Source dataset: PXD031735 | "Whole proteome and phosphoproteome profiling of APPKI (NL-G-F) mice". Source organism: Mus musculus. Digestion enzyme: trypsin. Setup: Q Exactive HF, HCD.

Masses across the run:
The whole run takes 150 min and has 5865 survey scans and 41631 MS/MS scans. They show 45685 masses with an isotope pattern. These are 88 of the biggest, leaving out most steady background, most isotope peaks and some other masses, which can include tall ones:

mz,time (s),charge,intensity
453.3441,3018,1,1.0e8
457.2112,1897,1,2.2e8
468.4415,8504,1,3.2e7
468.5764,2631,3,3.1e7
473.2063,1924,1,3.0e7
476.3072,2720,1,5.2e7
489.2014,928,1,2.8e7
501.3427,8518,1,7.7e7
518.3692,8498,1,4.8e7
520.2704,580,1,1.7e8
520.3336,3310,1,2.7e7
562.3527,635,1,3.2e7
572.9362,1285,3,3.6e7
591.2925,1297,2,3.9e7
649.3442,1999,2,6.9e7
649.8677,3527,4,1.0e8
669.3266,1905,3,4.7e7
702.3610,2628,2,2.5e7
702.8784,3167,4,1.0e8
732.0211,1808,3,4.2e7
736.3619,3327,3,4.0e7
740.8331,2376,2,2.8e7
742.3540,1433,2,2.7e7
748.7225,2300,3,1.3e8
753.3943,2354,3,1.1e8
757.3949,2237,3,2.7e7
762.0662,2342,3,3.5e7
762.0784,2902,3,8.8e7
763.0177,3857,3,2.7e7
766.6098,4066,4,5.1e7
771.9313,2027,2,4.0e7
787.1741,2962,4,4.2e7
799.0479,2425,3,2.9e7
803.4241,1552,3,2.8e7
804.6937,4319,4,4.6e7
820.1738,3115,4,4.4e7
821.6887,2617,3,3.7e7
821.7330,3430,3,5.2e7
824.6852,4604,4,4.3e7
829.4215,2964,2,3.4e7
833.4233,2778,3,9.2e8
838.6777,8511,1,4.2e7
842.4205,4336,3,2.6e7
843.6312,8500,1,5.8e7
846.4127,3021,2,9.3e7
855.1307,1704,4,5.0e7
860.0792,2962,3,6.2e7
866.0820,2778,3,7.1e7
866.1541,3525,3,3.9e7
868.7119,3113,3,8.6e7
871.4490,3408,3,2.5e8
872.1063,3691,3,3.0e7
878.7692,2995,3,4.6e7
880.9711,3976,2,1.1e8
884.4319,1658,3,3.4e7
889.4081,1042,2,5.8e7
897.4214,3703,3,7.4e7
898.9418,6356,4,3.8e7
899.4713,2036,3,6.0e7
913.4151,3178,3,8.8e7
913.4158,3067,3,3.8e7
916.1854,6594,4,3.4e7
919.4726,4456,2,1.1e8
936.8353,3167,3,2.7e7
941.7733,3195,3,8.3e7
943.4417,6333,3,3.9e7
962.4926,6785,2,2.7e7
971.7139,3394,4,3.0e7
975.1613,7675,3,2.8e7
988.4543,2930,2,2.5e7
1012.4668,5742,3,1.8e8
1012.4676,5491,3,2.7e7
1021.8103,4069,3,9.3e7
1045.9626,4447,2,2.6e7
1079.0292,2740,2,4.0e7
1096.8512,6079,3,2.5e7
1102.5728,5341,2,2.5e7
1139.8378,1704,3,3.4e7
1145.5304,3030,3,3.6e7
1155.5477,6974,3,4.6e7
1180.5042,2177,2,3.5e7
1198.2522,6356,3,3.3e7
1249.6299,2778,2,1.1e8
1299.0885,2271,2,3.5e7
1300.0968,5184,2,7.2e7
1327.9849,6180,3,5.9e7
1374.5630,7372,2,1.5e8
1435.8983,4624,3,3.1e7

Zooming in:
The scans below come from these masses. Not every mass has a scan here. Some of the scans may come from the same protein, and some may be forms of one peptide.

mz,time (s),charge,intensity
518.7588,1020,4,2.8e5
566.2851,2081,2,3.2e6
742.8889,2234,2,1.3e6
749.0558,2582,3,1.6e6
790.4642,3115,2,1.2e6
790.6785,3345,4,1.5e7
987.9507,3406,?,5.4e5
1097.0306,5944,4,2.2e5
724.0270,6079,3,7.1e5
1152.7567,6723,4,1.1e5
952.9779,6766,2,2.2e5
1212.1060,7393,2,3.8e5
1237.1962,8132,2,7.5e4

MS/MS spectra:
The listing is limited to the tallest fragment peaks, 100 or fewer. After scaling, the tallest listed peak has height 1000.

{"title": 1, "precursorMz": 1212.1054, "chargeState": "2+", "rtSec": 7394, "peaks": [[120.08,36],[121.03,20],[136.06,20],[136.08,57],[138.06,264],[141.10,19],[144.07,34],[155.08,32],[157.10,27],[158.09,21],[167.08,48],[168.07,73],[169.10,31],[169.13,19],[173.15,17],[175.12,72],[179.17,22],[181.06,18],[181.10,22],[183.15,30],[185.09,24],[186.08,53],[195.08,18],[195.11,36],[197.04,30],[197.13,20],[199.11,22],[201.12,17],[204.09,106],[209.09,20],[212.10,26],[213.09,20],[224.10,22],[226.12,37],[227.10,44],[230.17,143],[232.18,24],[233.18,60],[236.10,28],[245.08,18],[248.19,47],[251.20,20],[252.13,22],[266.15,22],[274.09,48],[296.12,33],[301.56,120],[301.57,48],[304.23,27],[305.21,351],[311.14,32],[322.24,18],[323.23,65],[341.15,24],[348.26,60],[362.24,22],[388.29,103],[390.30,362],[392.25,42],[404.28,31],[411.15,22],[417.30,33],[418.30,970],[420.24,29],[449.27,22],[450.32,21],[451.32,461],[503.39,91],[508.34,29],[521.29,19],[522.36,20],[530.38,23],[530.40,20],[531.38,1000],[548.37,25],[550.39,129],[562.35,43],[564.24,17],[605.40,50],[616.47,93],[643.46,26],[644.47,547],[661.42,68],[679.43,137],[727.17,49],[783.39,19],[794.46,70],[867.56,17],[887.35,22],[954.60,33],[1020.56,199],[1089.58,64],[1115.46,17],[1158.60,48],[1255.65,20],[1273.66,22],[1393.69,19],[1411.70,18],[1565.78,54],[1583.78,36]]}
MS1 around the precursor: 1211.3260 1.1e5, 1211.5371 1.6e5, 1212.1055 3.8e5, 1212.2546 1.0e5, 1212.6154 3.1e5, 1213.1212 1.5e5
Assigned peaks: y1 +K(+304.21) 451.32, y2 +V 550.39, y3 +E 679.43, y4 +D 794.46, y6 +PE 1020.56, b1 +(+304.21)-L 418.30, b2 +L 531.38, b3 +L 644.47, y3-H2O 661.42, y7-H3PO4 1089.58, y9-H3PO4 1273.66, b6-H2O 867.56, b7-H3PO4 954.60, a1 390.30, a2 503.39, a3 616.47, int PG 155.08, int PS-CO 157.10, int PS-H2O 167.08, int PS 185.09, int PE-CO 199.11, int PE-H2O 209.09, int PE 227.10, int ED 245.08, whole tag 305.21
Candidate: (+304.21)-LLLPGSS(+79.97)PSS(+79.97)PEDEVK(+304.21) - 65%; (+304.21)-LLLPGS(+79.97)SPSS(+79.97)PEDEVK(+304.21) - 30%
These differ only in where the modification sits.

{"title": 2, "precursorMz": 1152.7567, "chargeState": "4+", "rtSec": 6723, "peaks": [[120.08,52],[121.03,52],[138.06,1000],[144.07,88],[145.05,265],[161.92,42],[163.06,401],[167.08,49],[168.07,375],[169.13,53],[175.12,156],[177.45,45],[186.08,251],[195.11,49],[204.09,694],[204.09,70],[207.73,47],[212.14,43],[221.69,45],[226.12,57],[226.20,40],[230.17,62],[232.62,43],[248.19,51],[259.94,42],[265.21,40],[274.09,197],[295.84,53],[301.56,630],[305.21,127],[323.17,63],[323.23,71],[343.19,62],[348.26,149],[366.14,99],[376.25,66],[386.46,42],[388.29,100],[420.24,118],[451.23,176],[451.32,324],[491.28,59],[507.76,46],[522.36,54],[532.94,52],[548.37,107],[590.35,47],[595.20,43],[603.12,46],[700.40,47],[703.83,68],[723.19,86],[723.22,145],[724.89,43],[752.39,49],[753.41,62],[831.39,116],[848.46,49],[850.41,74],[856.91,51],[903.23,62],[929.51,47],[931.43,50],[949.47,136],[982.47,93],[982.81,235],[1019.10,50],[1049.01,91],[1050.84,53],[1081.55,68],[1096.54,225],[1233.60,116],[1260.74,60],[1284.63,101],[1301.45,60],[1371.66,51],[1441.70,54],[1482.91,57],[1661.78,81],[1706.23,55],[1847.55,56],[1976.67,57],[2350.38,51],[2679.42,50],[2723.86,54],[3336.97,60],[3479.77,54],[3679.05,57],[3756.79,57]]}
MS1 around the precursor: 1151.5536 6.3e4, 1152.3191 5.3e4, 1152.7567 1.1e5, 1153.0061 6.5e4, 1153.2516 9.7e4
Assigned peaks: y1 +R 175.12, y3 +FE 451.23, y3++ 226.12, y7 850.41, y8 +V 949.47, y9 +F 1096.54, y10 +H 1233.60, y12 +AH 1441.70, y14 +GY 1661.78, y14++ 831.39, b1 +(+304.21)-D 420.24, b2 +A 491.28, b4 +NF 752.39, b7 +TLD 1081.55, oxonium HexNAc fragment 138.06, oxonium HexNAc fragment 144.07, oxonium HexNAc-2H2O 168.07, oxonium HexNAc-H2O 186.08, oxonium HexNAc 204.09, oxonium HexHexNAc 366.14, Y1+++ 982.47, Y0++ 1371.66, imm. F 120.08, whole tag 305.21, Y1+++ iso1 982.81
Candidate: (+304.21)-DANFTLDGYAHHFVLNGDFER, glycosylated (about 1865 Da of glycan, composition uncertain), taking the precursor as the M+1 isotope peak - 90%

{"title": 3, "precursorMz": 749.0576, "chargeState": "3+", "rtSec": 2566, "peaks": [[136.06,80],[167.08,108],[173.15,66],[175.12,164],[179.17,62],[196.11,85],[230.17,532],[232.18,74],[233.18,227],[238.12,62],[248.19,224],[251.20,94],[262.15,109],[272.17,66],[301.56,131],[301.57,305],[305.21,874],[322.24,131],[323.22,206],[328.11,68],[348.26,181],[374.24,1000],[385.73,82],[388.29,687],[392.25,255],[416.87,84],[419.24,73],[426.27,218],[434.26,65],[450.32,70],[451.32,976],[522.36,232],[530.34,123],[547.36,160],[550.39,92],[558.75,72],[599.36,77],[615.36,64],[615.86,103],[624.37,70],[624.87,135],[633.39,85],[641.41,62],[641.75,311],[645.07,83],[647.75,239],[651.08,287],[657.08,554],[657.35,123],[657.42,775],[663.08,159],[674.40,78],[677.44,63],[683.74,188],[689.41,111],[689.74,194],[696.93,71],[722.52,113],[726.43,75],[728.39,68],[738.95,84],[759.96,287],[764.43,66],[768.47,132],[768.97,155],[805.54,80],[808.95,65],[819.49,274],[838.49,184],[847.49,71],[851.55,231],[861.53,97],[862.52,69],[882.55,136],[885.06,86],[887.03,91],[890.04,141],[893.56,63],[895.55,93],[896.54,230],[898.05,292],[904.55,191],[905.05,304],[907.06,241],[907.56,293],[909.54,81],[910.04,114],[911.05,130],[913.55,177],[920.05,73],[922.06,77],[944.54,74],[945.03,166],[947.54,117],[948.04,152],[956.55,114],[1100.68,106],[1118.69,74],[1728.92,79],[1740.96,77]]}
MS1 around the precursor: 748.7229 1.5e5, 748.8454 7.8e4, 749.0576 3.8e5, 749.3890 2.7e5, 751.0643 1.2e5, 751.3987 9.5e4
Assigned peaks: no assignments
Candidate: no confident match

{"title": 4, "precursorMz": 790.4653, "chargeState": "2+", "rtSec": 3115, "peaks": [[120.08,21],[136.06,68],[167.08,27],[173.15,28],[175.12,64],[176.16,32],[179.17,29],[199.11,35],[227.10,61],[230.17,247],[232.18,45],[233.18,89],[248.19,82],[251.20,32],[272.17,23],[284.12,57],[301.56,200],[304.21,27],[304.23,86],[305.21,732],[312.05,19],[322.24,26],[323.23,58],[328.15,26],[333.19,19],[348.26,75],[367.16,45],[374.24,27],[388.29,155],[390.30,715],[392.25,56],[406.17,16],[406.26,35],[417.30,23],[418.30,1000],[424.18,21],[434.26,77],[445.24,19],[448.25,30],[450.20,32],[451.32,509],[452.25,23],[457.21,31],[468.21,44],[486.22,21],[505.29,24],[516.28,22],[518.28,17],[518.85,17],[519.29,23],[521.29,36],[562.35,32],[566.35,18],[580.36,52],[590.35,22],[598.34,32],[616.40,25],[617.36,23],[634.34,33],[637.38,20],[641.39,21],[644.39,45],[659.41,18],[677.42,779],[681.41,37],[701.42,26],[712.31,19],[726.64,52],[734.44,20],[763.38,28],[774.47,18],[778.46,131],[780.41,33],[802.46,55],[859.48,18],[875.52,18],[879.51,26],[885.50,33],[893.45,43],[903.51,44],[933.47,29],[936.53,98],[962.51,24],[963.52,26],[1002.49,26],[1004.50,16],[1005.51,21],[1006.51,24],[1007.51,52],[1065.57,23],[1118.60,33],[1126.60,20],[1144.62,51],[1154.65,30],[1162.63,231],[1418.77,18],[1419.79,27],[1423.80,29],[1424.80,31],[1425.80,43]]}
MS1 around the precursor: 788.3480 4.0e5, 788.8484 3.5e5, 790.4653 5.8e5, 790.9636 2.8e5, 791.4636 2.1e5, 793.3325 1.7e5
Assigned peaks: y1 +K(+304.21) 451.32, y2 +E 580.36, y3 +P 677.42, y4 +T 778.46, y5 +T 879.51, y6 +G 936.53, y7 +E 1065.57, y8 +P 1162.63, b1 +(+304.21)-L 418.30, b3 +PE 644.39, b4 +G 701.42, b5 +T 802.46, b6 +T 903.51, y2-H2O 562.35, y3-H2O 659.41, y8-H2O 1144.62, b6-H2O 885.50, a1 390.30, a3 616.40, a5 774.47, a6 875.52, int TP 199.11, int PE 227.10, int PEG 284.12, int TPE 328.15, int PEGTT 486.22, whole tag 305.21
Candidate: (+304.21)-LPEGTTPEK(+304.21) - 99%

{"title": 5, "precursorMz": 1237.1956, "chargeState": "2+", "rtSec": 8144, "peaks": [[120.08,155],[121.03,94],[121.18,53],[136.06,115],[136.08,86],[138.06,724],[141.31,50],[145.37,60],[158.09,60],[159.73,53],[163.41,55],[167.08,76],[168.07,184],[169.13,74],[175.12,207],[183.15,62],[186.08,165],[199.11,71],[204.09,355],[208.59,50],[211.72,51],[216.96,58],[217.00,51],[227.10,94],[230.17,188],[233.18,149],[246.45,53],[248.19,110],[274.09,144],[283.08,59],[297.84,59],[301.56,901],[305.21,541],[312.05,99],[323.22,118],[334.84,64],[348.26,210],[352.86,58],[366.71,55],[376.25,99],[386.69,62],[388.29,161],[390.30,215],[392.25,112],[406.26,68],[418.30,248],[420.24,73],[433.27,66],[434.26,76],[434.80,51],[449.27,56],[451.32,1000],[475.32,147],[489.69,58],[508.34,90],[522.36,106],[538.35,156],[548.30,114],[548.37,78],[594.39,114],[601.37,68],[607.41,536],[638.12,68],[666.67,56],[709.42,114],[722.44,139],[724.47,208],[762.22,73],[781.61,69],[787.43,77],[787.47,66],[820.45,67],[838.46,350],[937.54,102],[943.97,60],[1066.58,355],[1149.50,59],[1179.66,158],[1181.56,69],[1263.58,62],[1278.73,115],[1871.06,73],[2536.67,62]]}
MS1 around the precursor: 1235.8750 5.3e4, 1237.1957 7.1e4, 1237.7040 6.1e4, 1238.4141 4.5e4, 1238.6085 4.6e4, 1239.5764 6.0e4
Assigned peaks: y1 +K(+304.21) 451.32, y3 +GV 607.41, y4 +D 722.44, b1 +(+304.21)-L 418.30, b2 +G 475.32, b4 +FS 709.42, b5 +E 838.46, b6 +V 937.54, b7 +E 1066.58, b8 +L 1179.66, b9 +V 1278.73, b5-H2O 820.45, a1 390.30, a3 594.39, imm. F 120.08, whole tag 305.21
Candidate: (+304.21)-LGFSEVELVQM(+15.99)VVDGVK(+304.21) - 99%

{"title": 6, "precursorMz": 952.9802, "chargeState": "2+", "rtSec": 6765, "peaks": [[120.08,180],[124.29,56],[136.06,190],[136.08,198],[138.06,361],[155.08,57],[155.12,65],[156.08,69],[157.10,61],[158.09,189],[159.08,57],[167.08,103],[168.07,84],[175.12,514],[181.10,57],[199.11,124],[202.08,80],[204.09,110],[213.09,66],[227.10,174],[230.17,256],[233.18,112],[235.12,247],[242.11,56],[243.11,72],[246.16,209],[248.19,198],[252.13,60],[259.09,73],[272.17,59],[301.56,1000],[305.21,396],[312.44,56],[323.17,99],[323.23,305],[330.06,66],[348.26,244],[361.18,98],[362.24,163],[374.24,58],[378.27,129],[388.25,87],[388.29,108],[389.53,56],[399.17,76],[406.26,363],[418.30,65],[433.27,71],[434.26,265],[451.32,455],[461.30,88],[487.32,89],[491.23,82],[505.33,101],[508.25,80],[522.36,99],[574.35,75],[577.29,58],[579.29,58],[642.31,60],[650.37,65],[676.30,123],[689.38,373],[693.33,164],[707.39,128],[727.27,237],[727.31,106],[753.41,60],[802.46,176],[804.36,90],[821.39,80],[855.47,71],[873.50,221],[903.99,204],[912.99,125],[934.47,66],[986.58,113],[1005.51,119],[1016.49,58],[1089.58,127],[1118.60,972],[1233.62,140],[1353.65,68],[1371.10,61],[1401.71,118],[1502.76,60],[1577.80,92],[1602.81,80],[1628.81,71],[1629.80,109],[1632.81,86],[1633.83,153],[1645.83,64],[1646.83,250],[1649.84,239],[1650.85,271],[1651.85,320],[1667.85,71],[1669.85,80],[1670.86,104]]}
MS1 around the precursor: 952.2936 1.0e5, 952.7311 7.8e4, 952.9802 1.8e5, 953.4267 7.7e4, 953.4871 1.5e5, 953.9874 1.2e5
Assigned peaks: y1 +R 175.12, y3 +GE 361.18, y4 +F 508.25, y5 +A 579.29, y6 +N 693.33, y7 +Q 821.39, y8 +L 934.47, y9 +A 1005.51, y10 +L 1118.60, y11 +D 1233.62, b1 +(+304.21)-T 406.26, b2 +V 505.33, y1-NH3 158.09, y4-NH3 491.23, y6-NH3 676.30, y7-NH3 804.36, y13-H3PO4 1401.71, b2-H2O 487.32, b3-H3PO4 574.35, b4-H3PO4 689.38, b5-H3PO4 802.46, b6-H3PO4 873.50, b7-H3PO4 986.58, a1 378.27, precursor-H3PO4++ 903.99, imm. F 120.08, whole tag 305.21
Candidate: (+304.21)-TVS(+79.97)DLALQNAFGER - 99%

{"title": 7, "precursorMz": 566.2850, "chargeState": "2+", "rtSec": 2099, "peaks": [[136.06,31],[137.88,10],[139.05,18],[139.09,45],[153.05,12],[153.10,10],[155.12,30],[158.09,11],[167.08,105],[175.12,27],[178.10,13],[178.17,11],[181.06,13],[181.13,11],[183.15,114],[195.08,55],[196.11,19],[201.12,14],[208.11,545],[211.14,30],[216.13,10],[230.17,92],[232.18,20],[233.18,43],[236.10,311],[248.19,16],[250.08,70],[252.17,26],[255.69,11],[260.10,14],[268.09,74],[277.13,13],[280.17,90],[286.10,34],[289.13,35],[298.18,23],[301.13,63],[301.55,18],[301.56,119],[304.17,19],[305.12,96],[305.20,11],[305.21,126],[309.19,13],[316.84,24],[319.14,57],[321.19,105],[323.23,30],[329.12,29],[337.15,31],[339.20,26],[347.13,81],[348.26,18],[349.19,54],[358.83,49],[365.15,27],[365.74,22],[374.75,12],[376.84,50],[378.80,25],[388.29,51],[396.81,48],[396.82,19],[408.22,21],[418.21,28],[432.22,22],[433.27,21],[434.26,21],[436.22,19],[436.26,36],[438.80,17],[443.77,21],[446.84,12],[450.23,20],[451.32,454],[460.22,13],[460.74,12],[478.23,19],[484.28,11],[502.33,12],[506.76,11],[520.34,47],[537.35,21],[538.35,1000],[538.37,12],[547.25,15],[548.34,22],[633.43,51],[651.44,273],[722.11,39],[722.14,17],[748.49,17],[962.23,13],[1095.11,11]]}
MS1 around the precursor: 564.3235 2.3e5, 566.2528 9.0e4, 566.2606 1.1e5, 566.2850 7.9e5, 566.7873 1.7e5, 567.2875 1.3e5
Assigned peaks: y1 +K(+304.21) 451.32, y2 +S 538.35, y3 +L 651.44, y4 +P 748.49, y4++ 374.75, y2-H2O 520.34, y3-H2O 633.43, y4-H2O++ 365.74, b3-H3PO4 286.10, int PLS-H2O 280.17, int PLS 298.18, whole tag 305.21
Candidate: (+42.01)-SSS(+79.97)PLSK(+304.21) - 40%; (+42.01)-SS(+79.97)SPLSK(+304.21) - 15%
These differ only in where the modification sits.

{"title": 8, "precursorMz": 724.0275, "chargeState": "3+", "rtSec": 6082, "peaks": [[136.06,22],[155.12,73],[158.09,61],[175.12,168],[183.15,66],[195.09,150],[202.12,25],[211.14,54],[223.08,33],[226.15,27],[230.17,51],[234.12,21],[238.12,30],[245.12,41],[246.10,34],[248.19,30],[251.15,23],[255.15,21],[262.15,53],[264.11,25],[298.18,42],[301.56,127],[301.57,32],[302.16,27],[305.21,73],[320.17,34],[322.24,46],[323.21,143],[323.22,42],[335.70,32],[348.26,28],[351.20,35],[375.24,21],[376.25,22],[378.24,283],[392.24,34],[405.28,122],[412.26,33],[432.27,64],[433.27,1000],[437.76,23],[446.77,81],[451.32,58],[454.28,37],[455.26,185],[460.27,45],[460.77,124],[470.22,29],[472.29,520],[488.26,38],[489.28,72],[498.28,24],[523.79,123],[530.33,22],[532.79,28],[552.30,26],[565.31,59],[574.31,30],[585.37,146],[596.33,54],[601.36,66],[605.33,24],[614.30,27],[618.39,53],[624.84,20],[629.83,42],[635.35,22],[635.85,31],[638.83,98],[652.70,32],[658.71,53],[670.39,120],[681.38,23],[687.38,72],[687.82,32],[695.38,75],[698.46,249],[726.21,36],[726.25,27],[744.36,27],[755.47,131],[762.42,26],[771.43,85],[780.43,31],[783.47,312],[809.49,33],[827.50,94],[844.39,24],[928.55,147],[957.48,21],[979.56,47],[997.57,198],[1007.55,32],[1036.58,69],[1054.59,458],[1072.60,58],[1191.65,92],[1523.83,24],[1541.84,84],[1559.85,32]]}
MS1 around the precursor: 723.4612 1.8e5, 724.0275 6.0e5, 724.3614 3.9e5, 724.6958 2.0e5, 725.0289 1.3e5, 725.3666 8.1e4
Assigned peaks: y1 +R 175.12, y2 +S 262.15, y3 +L 375.24, y4 +P 472.29, y5 +L 585.37, y6 +L 698.46, y7 +E 827.50, y8 +T 928.55, b1 +(+304.21)-Q 433.27, b2 +P 530.33, b3 +A 601.36, y1-NH3 158.09, y2-NH3 245.12, y4-H2O 454.28, y4-NH3 455.26, y7-H2O 809.49, y9-H3PO4 997.57, y10-H3PO4 1054.59, y11-H3PO4 1191.65, y11-H3PO4++ 596.33, b4-H3PO4 670.39, b5-H3PO4 783.47, b6-H3PO4++ 460.77, b7-H3PO4++ 489.28, b10-H3PO4++ 687.82, b11-H3PO4++ 744.36, a1 405.28, int LP-CO 183.15, int HG 195.09, int LP 211.14, int LH 251.15, int PLS 298.18, whole tag 305.21
Candidate: (+304.21)-QPAS(+79.97)LHGS(+79.97)TELLPLSR - 85%; (+304.21)-QPAS(+79.97)LHGST(+79.97)ELLPLSR - 15%
These differ only in where the modification sits.

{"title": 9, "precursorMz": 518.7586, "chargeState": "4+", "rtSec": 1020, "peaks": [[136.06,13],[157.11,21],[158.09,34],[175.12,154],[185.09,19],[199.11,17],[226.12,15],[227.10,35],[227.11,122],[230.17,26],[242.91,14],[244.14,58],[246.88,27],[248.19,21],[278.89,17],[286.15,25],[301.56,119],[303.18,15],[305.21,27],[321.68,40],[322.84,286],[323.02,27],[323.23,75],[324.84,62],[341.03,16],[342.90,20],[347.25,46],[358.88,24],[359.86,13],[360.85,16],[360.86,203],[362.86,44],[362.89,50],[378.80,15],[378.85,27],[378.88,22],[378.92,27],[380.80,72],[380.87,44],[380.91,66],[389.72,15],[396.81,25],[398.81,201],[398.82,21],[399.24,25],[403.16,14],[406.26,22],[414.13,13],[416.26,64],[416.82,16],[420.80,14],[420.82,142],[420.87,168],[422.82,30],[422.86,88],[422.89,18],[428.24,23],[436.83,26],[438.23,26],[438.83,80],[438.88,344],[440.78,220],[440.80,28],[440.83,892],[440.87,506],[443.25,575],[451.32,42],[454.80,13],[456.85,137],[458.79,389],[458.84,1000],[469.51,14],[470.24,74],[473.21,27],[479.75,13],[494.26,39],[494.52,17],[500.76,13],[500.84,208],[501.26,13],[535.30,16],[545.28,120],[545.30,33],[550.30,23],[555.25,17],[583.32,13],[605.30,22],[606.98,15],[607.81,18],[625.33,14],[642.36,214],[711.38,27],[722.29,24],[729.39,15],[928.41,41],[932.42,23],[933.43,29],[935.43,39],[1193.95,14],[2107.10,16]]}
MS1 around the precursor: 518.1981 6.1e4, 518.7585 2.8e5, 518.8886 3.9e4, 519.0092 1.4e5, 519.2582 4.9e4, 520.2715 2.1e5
Assigned peaks: y1 +R 175.12, y2 +Q 303.18, y3 +I 416.26, y4 +E 545.30, y5 +P 642.36, y5++ 321.68, y7++ +SR 443.25, y8++ +D 500.76, y9++ +V 550.30, y10++ +D 607.81, b1 +(+304.21)-T 406.26, b2 +E 535.30, y1-H2O 157.11, y1-NH3 158.09, y2-NH3 286.15, y3-NH3 399.24, y5-NH3 625.33, b5-H3PO4++ 438.23, b7-H3PO4++ 545.28, precursor-H3PO4++++ 494.26, whole tag 305.21, precursor-H3PO4++++ iso1 494.52, y8++ iso1 501.26
Candidate: (+304.21)-TES(+79.97)RDVDSRPEIQR - 99%

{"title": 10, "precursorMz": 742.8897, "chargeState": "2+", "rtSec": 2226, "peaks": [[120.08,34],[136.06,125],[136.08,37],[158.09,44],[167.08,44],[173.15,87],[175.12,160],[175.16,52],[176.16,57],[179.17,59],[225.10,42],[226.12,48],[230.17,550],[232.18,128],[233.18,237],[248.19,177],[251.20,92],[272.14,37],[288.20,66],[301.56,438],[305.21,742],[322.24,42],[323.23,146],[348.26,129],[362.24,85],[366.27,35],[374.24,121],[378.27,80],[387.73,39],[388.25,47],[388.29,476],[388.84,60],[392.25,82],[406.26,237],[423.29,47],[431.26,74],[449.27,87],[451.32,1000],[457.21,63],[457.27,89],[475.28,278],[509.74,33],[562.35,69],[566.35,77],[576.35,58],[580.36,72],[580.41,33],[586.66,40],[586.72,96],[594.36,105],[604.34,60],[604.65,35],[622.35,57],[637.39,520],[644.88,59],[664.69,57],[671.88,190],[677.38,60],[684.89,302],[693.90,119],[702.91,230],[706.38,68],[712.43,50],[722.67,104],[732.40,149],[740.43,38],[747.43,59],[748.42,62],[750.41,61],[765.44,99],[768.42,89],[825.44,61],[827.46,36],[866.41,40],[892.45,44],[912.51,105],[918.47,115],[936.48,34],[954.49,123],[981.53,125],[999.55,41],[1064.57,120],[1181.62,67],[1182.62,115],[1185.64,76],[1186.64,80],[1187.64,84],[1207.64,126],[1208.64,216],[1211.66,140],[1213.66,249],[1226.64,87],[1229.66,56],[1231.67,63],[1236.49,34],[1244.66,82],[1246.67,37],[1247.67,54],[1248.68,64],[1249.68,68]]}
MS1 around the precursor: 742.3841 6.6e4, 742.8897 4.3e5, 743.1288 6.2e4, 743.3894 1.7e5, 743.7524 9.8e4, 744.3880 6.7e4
Assigned peaks: y1 +K(+304.21) 451.32, y2 +E 580.36, y3 +G 637.39, y4 +Q 765.44, y5 +F 912.51, b1 +(+304.21)-T 406.26, y2-H2O 562.35, y4-H2O 747.43, y4-NH3 748.42, y6-H3PO4 981.53, b2-H3PO4 475.28, b3-H3PO4 622.35, b4-H3PO4 750.41, b6-H3PO4 936.48, a1 378.27, precursor-H3PO4++ 693.90, imm. F 120.08, whole tag 305.21
Candidate: (+304.21)-TS(+79.97)FQGEK(+304.21) - 98%

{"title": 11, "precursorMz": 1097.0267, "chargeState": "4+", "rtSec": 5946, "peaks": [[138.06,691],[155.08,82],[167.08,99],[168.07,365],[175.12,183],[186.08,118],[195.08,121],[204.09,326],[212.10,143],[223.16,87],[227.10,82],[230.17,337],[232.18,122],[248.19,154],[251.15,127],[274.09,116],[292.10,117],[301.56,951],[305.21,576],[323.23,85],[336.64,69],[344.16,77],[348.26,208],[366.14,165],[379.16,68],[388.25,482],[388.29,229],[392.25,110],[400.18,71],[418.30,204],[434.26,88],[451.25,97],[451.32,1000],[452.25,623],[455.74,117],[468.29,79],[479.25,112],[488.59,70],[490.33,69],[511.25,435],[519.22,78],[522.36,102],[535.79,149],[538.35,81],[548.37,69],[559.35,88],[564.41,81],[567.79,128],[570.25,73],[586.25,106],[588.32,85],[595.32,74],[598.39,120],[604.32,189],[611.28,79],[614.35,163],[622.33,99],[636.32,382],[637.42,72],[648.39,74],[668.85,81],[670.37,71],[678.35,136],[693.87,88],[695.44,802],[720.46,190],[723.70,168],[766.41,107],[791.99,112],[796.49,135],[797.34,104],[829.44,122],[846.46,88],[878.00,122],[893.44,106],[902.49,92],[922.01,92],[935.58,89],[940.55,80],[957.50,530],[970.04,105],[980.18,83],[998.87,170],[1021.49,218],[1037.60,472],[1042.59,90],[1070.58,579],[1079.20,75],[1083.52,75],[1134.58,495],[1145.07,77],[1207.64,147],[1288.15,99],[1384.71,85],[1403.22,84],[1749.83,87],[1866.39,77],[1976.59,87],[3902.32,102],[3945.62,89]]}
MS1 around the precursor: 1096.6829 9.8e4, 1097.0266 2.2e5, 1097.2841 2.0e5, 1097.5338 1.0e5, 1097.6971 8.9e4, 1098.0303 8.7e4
Assigned peaks: y1 +K(+304.21) 451.32, y2 +F 598.39, y3 +P 695.44, y4 +T 796.49, y6 +GS 940.55, y7 +P 1037.60, b1 +(+304.21)-M(+15.99) 452.25, b3 +PE 678.35, b5 +TN 893.44, b6 +Q 1021.49, b7 +L 1134.58, b8++ +H 636.32, b9 +L 1384.71, y11-H3PO4++ 878.00, y13-H3PO4++ 970.04, b3-CH4SO 614.35, b5-CH4SO 829.44, b6-CH4SO 957.50, b7-CH4SO 1070.58, b8-CH4SO 1207.64, int TNQ 344.16, int PSSQ 400.18, int PETNQ 570.25, int PSSQAD 586.25, int PNPSSQ 611.28, whole tag 305.21
Candidate: (+304.21)-M(+15.99)PETNQLHLPNPSSQADS(+79.97)PSSEK(+304.21)S(+79.97)PGSTPFK(+304.21) with an M+1 precursor - 50%; (+304.21)-M(+15.99)PETNQLHLPNPS(+79.97)SQADSPSSEK(+304.21)S(+79.97)PGSTPFK(+304.21) with an M+1 precursor - 10%; (+304.21)-M(+15.99)PETNQLHLPNPSS(+79.97)QADSPSSEK(+304.21)S(+79.97)PGSTPFK(+304.21) with an M+1 precursor - 10%; (+304.21)-M(+15.99)PETNQLHLPNPSSQADS(+79.97)PSS(+79.97)EK(+304.21)SPGSTPFK(+304.21) with an M+1 precursor - 10%
These differ only in where the modification sits.

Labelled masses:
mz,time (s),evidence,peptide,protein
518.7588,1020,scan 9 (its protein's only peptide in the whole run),(+304.21)-TES(+79.97)RDVDSRPEIQR,Cmtm4 (rests on one peptide)
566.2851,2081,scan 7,(+42.01)-SSS(+79.97)PLSK(+304.21) (only a guess),"Uba1, if the peptide is right"
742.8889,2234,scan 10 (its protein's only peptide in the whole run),(+304.21)-TS(+79.97)FQGEK(+304.21),Tmem179 (rests on one peptide)
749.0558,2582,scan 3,no label,-
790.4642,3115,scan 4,(+304.21)-LPEGTTPEK(+304.21),Tf
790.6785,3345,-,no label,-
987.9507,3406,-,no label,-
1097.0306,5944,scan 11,(+304.21)-M(+15.99)PETNQLHLPNPSSQADS(+79.97)PSSEK(+304.21)S(+79.97)PGSTPFK(+304.21) with an M+1 precursor (uncertain),"Limch1, if the peptide is right"
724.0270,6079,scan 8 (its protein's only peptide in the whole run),(+304.21)-QPAS(+79.97)LHGS(+79.97)TELLPLSR (site uncertain),Rabep2 (rests on one peptide)
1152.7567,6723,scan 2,"(+304.21)-DANFTLDGYAHHFVLNGDFER carrying about 1865 Da of N-glycan of unsettled composition, taking the precursor as the M+1 isotope peak",Cntnap1
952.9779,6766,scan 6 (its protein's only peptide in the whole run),(+304.21)-TVS(+79.97)DLALQNAFGER,Prickle2 (rests on one peptide)
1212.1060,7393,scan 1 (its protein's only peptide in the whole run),(+304.21)-LLLPGSS(+79.97)PSS(+79.97)PEDEVK(+304.21) (site uncertain),Fry (rests on one peptide)
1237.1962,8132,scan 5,(+304.21)-LGFSEVELVQM(+15.99)VVDGVK(+304.21),Ckb